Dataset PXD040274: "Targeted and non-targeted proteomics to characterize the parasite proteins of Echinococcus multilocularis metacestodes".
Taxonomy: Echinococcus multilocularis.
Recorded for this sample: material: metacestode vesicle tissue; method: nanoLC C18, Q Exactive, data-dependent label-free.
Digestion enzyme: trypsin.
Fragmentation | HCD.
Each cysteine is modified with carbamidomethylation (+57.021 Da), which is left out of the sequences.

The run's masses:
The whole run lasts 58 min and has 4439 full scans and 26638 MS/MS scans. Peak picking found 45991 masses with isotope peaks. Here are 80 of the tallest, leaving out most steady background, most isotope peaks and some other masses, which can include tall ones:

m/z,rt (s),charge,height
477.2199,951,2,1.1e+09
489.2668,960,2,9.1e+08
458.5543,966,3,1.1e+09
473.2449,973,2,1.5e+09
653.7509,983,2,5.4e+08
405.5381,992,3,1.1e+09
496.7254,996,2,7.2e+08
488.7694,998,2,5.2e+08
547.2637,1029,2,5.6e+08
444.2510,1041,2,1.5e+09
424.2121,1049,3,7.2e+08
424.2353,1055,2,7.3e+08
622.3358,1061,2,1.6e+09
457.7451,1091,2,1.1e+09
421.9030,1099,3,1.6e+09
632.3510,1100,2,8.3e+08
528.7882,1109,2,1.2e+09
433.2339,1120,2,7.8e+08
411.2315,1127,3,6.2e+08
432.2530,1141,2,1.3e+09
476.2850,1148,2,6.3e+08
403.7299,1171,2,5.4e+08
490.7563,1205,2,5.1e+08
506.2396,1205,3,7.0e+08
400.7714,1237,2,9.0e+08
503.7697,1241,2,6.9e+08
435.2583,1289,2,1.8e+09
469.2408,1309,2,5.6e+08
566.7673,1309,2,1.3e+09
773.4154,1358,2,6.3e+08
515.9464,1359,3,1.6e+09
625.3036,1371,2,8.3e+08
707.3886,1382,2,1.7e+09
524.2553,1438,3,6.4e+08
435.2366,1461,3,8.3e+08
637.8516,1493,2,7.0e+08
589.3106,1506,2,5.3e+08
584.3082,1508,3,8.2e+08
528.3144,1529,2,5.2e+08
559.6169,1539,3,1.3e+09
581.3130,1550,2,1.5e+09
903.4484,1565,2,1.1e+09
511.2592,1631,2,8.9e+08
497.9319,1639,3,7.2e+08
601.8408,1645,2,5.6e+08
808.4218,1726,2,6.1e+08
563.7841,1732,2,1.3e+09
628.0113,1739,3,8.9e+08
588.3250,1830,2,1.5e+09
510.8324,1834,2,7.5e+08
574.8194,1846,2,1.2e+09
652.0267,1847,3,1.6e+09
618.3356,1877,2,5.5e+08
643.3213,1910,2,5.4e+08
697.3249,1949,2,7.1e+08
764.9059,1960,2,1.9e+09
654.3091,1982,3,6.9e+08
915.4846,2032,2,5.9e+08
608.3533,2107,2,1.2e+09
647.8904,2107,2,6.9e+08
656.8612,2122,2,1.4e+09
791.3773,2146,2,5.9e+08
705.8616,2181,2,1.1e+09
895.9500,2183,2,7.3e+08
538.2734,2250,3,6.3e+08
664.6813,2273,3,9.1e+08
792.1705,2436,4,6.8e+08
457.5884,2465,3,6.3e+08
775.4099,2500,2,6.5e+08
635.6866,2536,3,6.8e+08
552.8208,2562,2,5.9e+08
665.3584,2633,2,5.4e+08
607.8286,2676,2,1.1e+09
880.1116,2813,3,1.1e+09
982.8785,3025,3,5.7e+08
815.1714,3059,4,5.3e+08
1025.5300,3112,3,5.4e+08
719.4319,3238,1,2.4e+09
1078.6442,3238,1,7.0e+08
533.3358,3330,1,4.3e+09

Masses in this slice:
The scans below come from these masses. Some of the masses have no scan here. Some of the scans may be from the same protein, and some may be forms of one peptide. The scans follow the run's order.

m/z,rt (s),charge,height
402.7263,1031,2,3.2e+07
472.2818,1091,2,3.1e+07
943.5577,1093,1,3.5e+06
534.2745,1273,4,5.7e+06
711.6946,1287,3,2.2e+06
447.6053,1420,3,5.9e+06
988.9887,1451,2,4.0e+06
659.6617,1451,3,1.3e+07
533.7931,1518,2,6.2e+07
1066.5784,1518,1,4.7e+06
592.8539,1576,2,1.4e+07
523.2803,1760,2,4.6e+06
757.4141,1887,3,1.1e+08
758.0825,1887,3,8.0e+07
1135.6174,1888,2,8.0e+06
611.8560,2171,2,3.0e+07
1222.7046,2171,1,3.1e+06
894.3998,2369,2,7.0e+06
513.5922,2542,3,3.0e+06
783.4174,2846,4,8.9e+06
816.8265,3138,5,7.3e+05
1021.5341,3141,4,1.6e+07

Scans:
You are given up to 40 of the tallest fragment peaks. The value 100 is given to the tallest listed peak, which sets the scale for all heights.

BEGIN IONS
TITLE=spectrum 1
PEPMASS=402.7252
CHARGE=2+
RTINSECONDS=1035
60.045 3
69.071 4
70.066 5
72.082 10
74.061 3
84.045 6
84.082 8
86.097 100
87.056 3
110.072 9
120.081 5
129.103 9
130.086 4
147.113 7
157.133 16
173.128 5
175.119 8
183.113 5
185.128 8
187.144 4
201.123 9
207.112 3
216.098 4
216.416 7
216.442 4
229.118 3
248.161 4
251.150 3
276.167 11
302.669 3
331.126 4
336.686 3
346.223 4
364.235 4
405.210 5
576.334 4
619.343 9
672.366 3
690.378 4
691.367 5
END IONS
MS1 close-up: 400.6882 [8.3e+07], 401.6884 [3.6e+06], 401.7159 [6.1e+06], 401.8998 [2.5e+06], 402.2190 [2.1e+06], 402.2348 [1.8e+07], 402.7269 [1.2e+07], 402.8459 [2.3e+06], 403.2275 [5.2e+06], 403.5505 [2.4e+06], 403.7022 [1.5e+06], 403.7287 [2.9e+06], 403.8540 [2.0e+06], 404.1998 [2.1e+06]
Proposed peptide: LDTNLTK (low, 55%) / anything else (low, 45%)
Assigned peaks: 147.113 [y1] | 248.161 [y2] | 576.334 [y5] | 691.367 [y6] | 229.118 [b2] | 129.103 [y1-H2O] | 130.086 [y1-NH3] | 201.123 [a2] | 216.098 [int TN] | 331.126 [int DTN] | 74.061 [imm(T)] | 84.082 [imm(K-NH3)] | 86.097 [imm(L/I)] | 87.056 [imm(N)]

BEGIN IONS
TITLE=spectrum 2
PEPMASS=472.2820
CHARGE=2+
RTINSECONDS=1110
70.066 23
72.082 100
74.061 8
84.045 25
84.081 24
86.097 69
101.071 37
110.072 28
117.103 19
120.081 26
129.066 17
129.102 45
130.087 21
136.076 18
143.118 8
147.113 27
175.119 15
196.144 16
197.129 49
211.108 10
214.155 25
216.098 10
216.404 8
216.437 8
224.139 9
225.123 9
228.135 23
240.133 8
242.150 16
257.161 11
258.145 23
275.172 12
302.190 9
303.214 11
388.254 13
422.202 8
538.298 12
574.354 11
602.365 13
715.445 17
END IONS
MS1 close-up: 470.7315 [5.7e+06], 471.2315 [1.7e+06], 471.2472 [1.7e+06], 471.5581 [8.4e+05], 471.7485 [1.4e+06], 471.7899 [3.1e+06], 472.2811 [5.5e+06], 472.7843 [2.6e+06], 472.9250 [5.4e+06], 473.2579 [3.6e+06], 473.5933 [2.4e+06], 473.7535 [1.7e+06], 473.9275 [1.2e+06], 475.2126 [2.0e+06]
Proposed peptide: QIQSVIQK (high, 99%)
Assigned peaks: 147.113 [y1] | 275.172 [y2] | 388.254 [y3] | 574.354 [y5] | 242.150 [b2] | 129.102 [y1-H2O] | 130.087 [y1-NH3] | 257.161 [y2-H2O] | 258.145 [y2-NH3] | 224.139 [b2-H2O] | 225.123 [b2-NH3] | 538.298 [b5-H2O] | 101.071 [a1] | 214.155 [a2] | 216.098 [int QS] | 72.082 [imm(V)] | 84.045 [imm(Q-NH3)] | 84.081 [imm(K-NH3)] | 86.097 [imm(L/I)]

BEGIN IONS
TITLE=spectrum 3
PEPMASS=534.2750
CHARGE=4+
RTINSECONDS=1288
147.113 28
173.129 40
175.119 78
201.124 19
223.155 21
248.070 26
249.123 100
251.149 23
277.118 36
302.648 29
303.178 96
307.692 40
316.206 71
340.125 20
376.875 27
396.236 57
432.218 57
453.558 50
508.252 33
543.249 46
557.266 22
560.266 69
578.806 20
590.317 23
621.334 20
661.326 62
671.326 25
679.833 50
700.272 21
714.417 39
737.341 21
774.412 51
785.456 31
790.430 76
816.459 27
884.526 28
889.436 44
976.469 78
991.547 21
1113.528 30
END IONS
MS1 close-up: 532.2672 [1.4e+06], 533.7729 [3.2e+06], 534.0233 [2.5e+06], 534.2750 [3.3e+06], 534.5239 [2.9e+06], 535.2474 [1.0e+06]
Proposed peptide: RKFQVSCIHSDLTQEQR picked at isotope +2 (high, 99%)
Assigned peaks: 175.119 [y1] | 303.178 [y2] | 432.218 [y3] | 661.326 [y5] | 774.412 [y6] | 889.436 [y7] | 976.469 [y8] | 1113.528 [y9] | 557.266 [y9 2+] | 737.341 [y12 2+] | 578.806 [b9 2+] | 679.833 [b11 2+] | 453.558 [b11 3+] | 543.249 [y4-NH3] | 671.326 [b11-NH3 2+] | 223.155 [int IH-CO] | 248.070 [int SC] | 251.149 [int IH] | 340.125 [int HSD]

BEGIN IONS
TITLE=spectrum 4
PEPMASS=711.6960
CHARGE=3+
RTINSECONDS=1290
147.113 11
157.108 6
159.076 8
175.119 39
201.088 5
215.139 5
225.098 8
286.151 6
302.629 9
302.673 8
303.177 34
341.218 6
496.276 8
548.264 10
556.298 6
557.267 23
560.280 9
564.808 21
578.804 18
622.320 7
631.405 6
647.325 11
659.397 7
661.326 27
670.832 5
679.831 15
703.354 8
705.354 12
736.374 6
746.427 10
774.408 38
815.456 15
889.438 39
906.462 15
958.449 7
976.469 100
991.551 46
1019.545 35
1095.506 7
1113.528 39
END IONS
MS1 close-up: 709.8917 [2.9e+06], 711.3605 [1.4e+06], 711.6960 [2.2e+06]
Proposed peptide: RKFQVSCIHSDLTQEQR picked at isotope +1 (high, 99%)
Assigned peaks: 175.119 [y1] | 303.177 [y2] | 560.280 [y4] | 661.326 [y5] | 774.408 [y6] | 889.438 [y7] | 976.469 [y8] | 1113.528 [y9] | 557.267 [y9 2+] | 659.397 [b5] | 746.427 [b6] | 906.462 [b7] | 1019.545 [b8] | 578.804 [b9 2+] | 622.320 [b10 2+] | 679.831 [b11 2+] | 736.374 [b12 2+] | 157.108 [y1-H2O] | 286.151 [y2-NH3] | 958.449 [y8-H2O] | 1095.506 [y9-H2O] | 548.264 [y9-H2O 2+] | 670.832 [b11-H2O 2+] | 631.405 [a5] | 991.551 [a8] | 705.354 [precursor-H2O 3+] | 215.139 [int LT] | 225.098 [int HS]

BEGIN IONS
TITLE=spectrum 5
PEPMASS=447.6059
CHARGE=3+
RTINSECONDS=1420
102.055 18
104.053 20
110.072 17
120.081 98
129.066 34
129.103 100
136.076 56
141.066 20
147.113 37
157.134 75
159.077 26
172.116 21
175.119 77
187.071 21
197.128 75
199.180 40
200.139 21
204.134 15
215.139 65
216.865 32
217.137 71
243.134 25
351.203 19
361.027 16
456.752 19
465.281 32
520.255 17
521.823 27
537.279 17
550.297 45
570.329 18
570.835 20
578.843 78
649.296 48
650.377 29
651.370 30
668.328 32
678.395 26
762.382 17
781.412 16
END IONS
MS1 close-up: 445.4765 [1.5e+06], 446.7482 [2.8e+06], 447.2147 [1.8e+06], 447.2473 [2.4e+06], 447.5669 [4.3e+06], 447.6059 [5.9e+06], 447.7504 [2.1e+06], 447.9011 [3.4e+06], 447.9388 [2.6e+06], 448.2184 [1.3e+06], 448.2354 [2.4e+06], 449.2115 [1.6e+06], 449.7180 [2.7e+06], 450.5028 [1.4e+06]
Proposed peptide: AINLKEELVRR (fairly high, 90%)
Assigned peaks: 175.119 [y1] | 465.281 [y7 2+] | 521.823 [y8 2+] | 578.843 [y9 2+] | 570.329 [y9-NH3 2+] | 651.370 [b6-H2O] | 781.412 [b7-NH3] | 157.134 [a2] | 102.055 [imm(E)] | 570.835 [y9-NH3 2+ iso1]

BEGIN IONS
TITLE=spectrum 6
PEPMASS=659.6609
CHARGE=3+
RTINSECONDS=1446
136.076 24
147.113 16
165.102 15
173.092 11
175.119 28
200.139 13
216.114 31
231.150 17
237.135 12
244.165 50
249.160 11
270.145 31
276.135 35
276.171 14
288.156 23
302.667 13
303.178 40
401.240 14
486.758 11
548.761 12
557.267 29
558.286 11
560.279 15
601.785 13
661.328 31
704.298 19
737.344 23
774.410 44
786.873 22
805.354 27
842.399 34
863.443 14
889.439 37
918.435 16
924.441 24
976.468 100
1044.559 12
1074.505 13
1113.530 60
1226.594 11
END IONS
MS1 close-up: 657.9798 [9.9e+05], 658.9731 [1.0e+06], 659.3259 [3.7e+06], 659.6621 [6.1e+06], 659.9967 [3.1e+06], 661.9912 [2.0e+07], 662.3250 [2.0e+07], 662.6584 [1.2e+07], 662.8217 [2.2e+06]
Proposed peptide: KFQVSCIHSDLTQEQR picked at isotope +1 (high, 99%)
Assigned peaks: 175.119 [y1] | 303.178 [y2] | 560.279 [y4] | 661.328 [y5] | 774.410 [y6] | 889.439 [y7] | 976.468 [y8] | 1113.530 [y9] | 557.267 [y9 2+] | 737.344 [y12 2+] | 786.873 [y13 2+] | 924.441 [y15 2+] | 276.171 [b2] | 863.443 [b7] | 601.785 [b10 2+] | 548.761 [y9-NH3 2+] | 842.399 [y14-NH3 2+] | 276.135 [int FQ]

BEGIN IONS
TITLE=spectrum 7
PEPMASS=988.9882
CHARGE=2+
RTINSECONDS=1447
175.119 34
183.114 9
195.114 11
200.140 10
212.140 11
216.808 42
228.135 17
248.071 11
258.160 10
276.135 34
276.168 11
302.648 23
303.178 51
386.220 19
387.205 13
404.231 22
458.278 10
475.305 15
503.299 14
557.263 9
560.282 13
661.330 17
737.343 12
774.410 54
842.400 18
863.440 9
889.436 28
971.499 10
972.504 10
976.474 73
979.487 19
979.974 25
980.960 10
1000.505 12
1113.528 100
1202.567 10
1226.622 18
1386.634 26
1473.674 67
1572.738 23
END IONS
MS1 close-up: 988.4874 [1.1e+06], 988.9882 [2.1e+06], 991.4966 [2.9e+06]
Proposed peptide: KFQVSCIHSDLTQEQR picked at isotope +1 (high, 99%)
Assigned peaks: 175.119 [y1] | 303.178 [y2] | 560.282 [y4] | 661.330 [y5] | 774.410 [y6] | 889.436 [y7] | 976.474 [y8] | 1113.528 [y9] | 557.263 [y9 2+] | 1226.622 [y10] | 1386.634 [y11] | 1473.674 [y12] | 737.343 [y12 2+] | 1572.738 [y13] | 276.168 [b2] | 404.231 [b3] | 503.299 [b4] | 863.440 [b7] | 1000.505 [b8] | 1202.567 [b10] | 842.400 [y14-NH3 2+] | 258.160 [b2-H2O] | 386.220 [b3-H2O] | 387.205 [b3-NH3] | 475.305 [a4] | 972.504 [a8] | 979.487 [precursor-H2O 2+] | 979.974 [precursor-NH3 2+] | 200.140 [int QV-CO] | 228.135 [int QV] | 248.071 [int SC] | 276.135 [int FQ]

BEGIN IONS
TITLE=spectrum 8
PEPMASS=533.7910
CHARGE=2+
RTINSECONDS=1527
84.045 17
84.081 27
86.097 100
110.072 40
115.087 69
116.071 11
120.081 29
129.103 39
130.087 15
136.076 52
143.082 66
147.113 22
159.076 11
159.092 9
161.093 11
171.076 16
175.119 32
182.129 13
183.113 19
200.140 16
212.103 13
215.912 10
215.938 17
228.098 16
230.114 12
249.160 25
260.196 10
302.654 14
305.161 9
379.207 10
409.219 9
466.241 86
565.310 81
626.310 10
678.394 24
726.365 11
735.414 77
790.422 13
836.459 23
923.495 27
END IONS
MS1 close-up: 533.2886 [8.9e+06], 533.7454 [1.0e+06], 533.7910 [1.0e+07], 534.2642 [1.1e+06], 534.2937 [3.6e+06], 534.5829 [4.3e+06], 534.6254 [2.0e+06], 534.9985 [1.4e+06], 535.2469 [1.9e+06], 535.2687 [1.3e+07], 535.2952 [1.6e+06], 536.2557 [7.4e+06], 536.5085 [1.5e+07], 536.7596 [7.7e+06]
Proposed peptide: AASTGLVGSFR picked at isotope +1 (fairly high, 90%)
Assigned peaks: 175.119 [y1] | 409.219 [y3] | 466.241 [y4] | 565.310 [y5] | 678.394 [y6] | 735.414 [y7] | 836.459 [y8] | 923.495 [y9] | 143.082 [b2] | 230.114 [b3] | 305.161 [y2-NH3] | 212.103 [b3-H2O] | 115.087 [a2] | 159.076 [int AS] | 86.097 [imm(L/I)] | 120.081 [imm(F)]

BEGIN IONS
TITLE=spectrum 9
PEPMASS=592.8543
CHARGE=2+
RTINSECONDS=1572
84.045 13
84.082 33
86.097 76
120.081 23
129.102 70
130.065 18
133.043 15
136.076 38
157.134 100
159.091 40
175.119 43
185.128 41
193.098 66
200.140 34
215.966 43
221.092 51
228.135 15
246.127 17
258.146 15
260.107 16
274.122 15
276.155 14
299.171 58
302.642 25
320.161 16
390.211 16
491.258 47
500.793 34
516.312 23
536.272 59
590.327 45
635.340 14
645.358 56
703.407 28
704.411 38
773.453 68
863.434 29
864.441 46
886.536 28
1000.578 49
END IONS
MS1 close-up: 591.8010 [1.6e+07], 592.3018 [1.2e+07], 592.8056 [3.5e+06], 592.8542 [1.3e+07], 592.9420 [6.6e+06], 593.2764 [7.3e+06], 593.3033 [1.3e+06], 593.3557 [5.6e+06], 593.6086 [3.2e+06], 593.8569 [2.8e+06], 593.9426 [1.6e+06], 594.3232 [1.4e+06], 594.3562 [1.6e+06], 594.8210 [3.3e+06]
Proposed peptide: AINLKEELVR (high, 99%)
Assigned peaks: 175.119 [y1] | 516.312 [y4] | 645.358 [y5] | 773.453 [y6] | 886.536 [y7] | 1000.578 [y8] | 500.793 [y8 2+] | 185.128 [b2] | 299.171 [b3] | 157.134 [a2] | 84.045 [imm(E-H2O)] | 84.082 [imm(K-NH3)] | 86.097 [imm(L/I)]
Likely also present: GYVCLVTGASR, charge 2, m/z 591.80; its peaks: 221.092 [b2] | 320.161 [b3] | 390.211 [y4] | 491.258 [y5] | 590.327 [y6] | 703.407 [y7]

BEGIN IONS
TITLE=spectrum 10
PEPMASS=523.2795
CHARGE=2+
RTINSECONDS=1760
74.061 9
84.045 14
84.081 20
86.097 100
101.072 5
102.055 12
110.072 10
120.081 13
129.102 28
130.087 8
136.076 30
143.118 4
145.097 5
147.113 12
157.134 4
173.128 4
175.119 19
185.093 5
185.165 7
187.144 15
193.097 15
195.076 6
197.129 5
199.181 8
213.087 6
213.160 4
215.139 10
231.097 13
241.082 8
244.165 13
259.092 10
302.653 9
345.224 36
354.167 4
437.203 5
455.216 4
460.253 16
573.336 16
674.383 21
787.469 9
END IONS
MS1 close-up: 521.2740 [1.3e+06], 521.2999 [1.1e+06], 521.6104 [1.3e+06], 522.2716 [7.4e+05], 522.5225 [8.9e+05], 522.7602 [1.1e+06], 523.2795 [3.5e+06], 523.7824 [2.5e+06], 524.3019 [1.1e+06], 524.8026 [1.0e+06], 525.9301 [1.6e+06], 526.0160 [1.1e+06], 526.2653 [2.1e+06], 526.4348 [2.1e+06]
Proposed peptide: EELTLDGIR (high, 99%)
Assigned peaks: 175.119 [y1] | 345.224 [y3] | 460.253 [y4] | 573.336 [y5] | 674.383 [y6] | 787.469 [y7] | 259.092 [b2] | 241.082 [b2-H2O] | 354.167 [b3-H2O] | 455.216 [b4-H2O] | 102.055 [a1] | 231.097 [a2] | 187.144 [int LT-CO] | 197.129 [int LT-H2O] | 215.139 [int LT] | 74.061 [imm(T)] | 84.045 [imm(E-H2O)] | 86.097 [imm(L/I)]

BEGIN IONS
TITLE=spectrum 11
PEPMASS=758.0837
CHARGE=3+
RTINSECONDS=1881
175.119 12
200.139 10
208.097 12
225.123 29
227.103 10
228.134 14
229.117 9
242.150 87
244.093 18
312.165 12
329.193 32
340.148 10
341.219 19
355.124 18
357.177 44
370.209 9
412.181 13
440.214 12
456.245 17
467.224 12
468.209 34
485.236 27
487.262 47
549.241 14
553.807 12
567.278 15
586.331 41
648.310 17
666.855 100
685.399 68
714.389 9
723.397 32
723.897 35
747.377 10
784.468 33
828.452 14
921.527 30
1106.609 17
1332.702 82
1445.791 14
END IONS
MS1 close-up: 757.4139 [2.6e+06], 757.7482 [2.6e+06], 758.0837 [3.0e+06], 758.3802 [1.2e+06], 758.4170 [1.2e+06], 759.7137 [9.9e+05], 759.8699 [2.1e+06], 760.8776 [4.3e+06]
Proposed peptide: LQQDLQVLPEGQHVVVGTPGR picked at isotope +2 (high, 99%)
Assigned peaks: 175.119 [y1] | 329.193 [y3] | 487.262 [y5] | 586.331 [y6] | 685.399 [y7] | 784.468 [y8] | 921.527 [y9] | 1106.609 [y11] | 553.807 [y11 2+] | 1332.702 [y13] | 666.855 [y13 2+] | 1445.791 [y14] | 723.397 [y14 2+] | 242.150 [b2] | 370.209 [b3] | 485.236 [b4] | 312.165 [y3-NH3] | 714.389 [y14-H2O 2+] | 828.452 [y16-NH3 2+] | 225.123 [b2-NH3] | 467.224 [b4-H2O] | 468.209 [b4-NH3] | 200.139 [int QV-CO] | 227.103 [int PE] | 228.134 [int QV] | 229.117 [int DL] | 244.093 [int QD] | 341.219 [int LQV] | 357.177 [int QDL] | 412.181 [int PEGQ] | 456.245 [int DLQV] | 549.241 [int PEGQH] | 648.310 [int PEGQHV] | 723.897 [y14 2+ iso1]

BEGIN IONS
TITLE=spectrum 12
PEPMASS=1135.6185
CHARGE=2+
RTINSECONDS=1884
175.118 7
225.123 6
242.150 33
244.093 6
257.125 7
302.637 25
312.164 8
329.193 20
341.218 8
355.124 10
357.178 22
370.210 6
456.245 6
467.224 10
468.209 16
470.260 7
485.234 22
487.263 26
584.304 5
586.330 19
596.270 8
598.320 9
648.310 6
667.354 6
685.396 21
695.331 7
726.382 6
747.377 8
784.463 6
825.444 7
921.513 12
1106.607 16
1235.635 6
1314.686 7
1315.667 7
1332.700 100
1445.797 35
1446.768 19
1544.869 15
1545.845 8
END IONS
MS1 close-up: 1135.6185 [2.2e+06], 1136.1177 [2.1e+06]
Proposed peptide: LQQDLQVLPEGQHVVVGTPGR (high, 99%)
Assigned peaks: 175.118 [y1] | 329.193 [y3] | 487.263 [y5] | 586.330 [y6] | 685.396 [y7] | 784.463 [y8] | 921.513 [y9] | 1106.607 [y11] | 1235.635 [y12] | 1332.700 [y13] | 1445.797 [y14] | 1544.869 [y15] | 242.150 [b2] | 370.210 [b3] | 485.234 [b4] | 598.320 [b5] | 726.382 [b6] | 825.444 [b7] | 312.164 [y3-NH3] | 1314.686 [y13-H2O] | 1315.667 [y13-NH3] | 225.123 [b2-NH3] | 467.224 [b4-H2O] | 468.209 [b4-NH3] | 244.093 [int QD] | 257.125 [int QQ] | 341.218 [int LQV] | 357.178 [int QDL] | 456.245 [int DLQV] | 648.310 [int PEGQHV]

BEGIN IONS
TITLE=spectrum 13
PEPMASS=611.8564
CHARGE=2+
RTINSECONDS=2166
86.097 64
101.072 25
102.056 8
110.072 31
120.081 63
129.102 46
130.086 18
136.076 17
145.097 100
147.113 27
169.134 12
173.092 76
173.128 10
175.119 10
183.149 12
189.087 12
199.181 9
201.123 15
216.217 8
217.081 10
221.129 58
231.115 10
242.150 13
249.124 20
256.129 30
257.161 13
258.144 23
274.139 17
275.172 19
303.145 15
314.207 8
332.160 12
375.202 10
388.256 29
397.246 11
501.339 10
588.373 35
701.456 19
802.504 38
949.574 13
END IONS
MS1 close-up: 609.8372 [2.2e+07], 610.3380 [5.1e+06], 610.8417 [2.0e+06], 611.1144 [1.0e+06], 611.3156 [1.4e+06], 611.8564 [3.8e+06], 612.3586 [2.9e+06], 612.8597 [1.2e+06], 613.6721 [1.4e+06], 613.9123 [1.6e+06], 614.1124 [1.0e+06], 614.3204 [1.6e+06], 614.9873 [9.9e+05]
Proposed peptide: TATFTISILQK (high, 99%)
Assigned peaks: 147.113 [y1] | 275.172 [y2] | 388.256 [y3] | 501.339 [y4] | 588.373 [y5] | 701.456 [y6] | 802.504 [y7] | 949.574 [y8] | 173.092 [b2] | 274.139 [b3] | 129.102 [y1-H2O] | 130.086 [y1-NH3] | 257.161 [y2-H2O] | 258.144 [y2-NH3] | 256.129 [b3-H2O] | 145.097 [a2] | 173.128 [int IS-CO] | 201.123 [int IS] | 221.129 [int TF-CO] | 231.115 [int TF-H2O] | 242.150 [int LQ] | 249.124 [int TF] | 314.207 [int ISI] | 86.097 [imm(L/I)] | 101.072 [imm(Q)] | 120.081 [imm(F)]

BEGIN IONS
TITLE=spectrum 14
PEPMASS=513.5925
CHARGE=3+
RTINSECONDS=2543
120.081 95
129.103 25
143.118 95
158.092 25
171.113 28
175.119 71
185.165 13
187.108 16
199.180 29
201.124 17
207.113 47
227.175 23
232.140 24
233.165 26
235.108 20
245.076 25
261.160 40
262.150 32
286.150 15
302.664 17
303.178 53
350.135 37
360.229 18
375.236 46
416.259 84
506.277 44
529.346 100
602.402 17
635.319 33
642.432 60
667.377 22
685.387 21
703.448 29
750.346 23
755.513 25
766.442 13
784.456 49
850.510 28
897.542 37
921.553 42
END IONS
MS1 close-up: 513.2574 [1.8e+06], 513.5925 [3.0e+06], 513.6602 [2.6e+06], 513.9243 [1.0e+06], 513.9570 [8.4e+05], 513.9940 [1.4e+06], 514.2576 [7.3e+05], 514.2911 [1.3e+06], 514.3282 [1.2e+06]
Proposed peptide: IFVLDEADEMLSR picked at isotope +1 (high, 99%)
Assigned peaks: 175.119 [y1] | 262.150 [y2] | 375.236 [y3] | 506.277 [y4] | 635.319 [y5] | 750.346 [y6] | 261.160 [b2] | 360.229 [b3] | 158.092 [y1-NH3] | 233.165 [a2] | 120.081 [imm(F)]

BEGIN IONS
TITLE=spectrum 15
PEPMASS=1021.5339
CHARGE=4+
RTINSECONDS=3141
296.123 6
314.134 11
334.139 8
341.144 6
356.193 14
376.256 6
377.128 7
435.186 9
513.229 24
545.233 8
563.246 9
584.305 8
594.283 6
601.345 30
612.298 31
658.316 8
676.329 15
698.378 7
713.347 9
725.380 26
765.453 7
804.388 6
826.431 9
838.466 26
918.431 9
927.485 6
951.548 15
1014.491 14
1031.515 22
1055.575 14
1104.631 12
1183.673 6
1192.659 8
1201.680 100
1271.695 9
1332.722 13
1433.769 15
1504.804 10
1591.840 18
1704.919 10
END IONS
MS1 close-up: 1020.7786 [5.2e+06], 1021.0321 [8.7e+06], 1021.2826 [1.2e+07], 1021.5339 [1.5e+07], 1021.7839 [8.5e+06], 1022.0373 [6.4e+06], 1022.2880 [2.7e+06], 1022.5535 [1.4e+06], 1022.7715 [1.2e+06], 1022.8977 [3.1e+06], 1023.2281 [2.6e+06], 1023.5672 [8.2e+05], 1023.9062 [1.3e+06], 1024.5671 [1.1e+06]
Proposed peptide: GFETQIQNIFSCLPDTAQVILLSATMPPEIFEITKK picked at isotope +3 (fairly high, 90%)
Assigned peaks: 376.256 [y3] | 765.453 [y6] | 1104.631 [y9] | 1201.680 [y10] | 601.345 [y10 2+] | 1332.722 [y11] | 1433.769 [y12] | 1504.804 [y13] | 1591.840 [y14] | 1704.919 [y15] | 1271.695 [y23 2+] | 334.139 [b3] | 435.186 [b4] | 563.246 [b5] | 676.329 [b6] | 804.388 [b7] | 918.431 [b8] | 1031.515 [b9] | 1183.673 [y10-H2O] | 545.233 [b5-H2O] | 658.316 [b6-H2O] | 1014.491 [b9-NH3] | 296.123 [int PDT-H2O] | 314.134 [int PDT] | 356.193 [int IQN] | 513.229 [int PDTAQ] | 584.305 [int PPEIF] | 612.298 [int PDTAQV] | 713.347 [int PPEIFE]

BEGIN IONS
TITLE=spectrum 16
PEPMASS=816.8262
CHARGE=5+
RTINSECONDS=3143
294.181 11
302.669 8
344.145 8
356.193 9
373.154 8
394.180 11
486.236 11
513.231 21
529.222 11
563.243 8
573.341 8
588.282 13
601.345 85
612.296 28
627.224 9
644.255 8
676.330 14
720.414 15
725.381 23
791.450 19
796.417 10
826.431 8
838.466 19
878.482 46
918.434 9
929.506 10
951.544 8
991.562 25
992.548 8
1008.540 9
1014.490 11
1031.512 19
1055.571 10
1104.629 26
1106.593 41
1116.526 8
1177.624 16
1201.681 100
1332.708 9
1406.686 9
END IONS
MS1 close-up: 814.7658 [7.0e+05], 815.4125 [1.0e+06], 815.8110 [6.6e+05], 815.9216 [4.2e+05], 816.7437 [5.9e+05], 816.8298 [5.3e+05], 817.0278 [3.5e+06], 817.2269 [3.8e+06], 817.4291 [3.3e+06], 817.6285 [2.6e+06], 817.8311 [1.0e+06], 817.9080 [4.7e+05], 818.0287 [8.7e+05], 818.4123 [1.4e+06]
Proposed peptide: GFETQIQNIFSCLPDTAQVILLSATMPPEIFEITKK (low, 60%) / anything else (low, 40%)
Assigned peaks: 1104.629 [y9] | 1201.681 [y10] | 601.345 [y10 2+] | 1332.708 [y11] | 796.417 [y14 2+] | 563.243 [b5] | 676.330 [b6] | 918.434 [b8] | 1031.512 [b9] | 1014.490 [b9-NH3] | 356.193 [int IQN] | 513.231 [int PDTAQ] | 612.296 [int PDTAQV]

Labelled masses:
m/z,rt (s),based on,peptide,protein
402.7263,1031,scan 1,LDTNLTK (uncertain),"RNA helicase (A0A087VZF6), if the peptide is right"
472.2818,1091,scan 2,QIQSVIQK,RNA helicase (A0A087VZF6)
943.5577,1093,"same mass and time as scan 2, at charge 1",QIQSVIQK,RNA helicase (A0A087VZF6)
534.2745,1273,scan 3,RKFQVSCIHSDLTQEQR picked at isotope +2,RNA helicase (A0A087VZF6)
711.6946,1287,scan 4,RKFQVSCIHSDLTQEQR picked at isotope +1,RNA helicase (A0A087VZF6)
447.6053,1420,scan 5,AINLKEELVRR,RNA helicase (A0A087VZF6)
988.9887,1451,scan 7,KFQVSCIHSDLTQEQR picked at isotope +1,RNA helicase (A0A087VZF6)
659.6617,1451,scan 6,KFQVSCIHSDLTQEQR picked at isotope +1,RNA helicase (A0A087VZF6)
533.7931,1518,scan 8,AASTGLVGSFR picked at isotope +1,-
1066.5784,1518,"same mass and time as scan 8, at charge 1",AASTGLVGSFR picked at isotope +1,-
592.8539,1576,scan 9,AINLKEELVR,RNA helicase (A0A087VZF6)
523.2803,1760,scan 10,EELTLDGIR,RNA helicase (A0A087VZF6)
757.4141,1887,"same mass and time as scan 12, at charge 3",LQQDLQVLPEGQHVVVGTPGR,RNA helicase (A0A087VZF6)
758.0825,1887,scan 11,LQQDLQVLPEGQHVVVGTPGR picked at isotope +2,RNA helicase (A0A087VZF6)
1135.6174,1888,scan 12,LQQDLQVLPEGQHVVVGTPGR,RNA helicase (A0A087VZF6)
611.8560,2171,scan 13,TATFTISILQK,RNA helicase (A0A087VZF6)
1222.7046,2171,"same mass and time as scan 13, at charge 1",TATFTISILQK,RNA helicase (A0A087VZF6)
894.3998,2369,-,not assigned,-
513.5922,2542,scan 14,IFVLDEADEMLSR picked at isotope +1,RNA helicase (A0A087VZF6)
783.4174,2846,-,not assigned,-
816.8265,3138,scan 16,GFETQIQNIFSCLPDTAQVILLSATMPPEIFEITKK (uncertain),"RNA helicase (A0A087VZF6), if the peptide is right"
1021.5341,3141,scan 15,GFETQIQNIFSCLPDTAQVILLSATMPPEIFEITKK picked at isotope +3,RNA helicase (A0A087VZF6)

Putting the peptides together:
- Scans 2, 3, 4, 5, 6, 7, 9, 10, 11, 12, 13, 14 and 15: 10 peptides of RNA helicase (EmuJ_000150000, A0A087VZF6). These scans cover residues 85-95, 117-124, 142-162, 179-227, 240-248 and 286-312 of its 407 residues. Scans 1 and 16 may belong here too.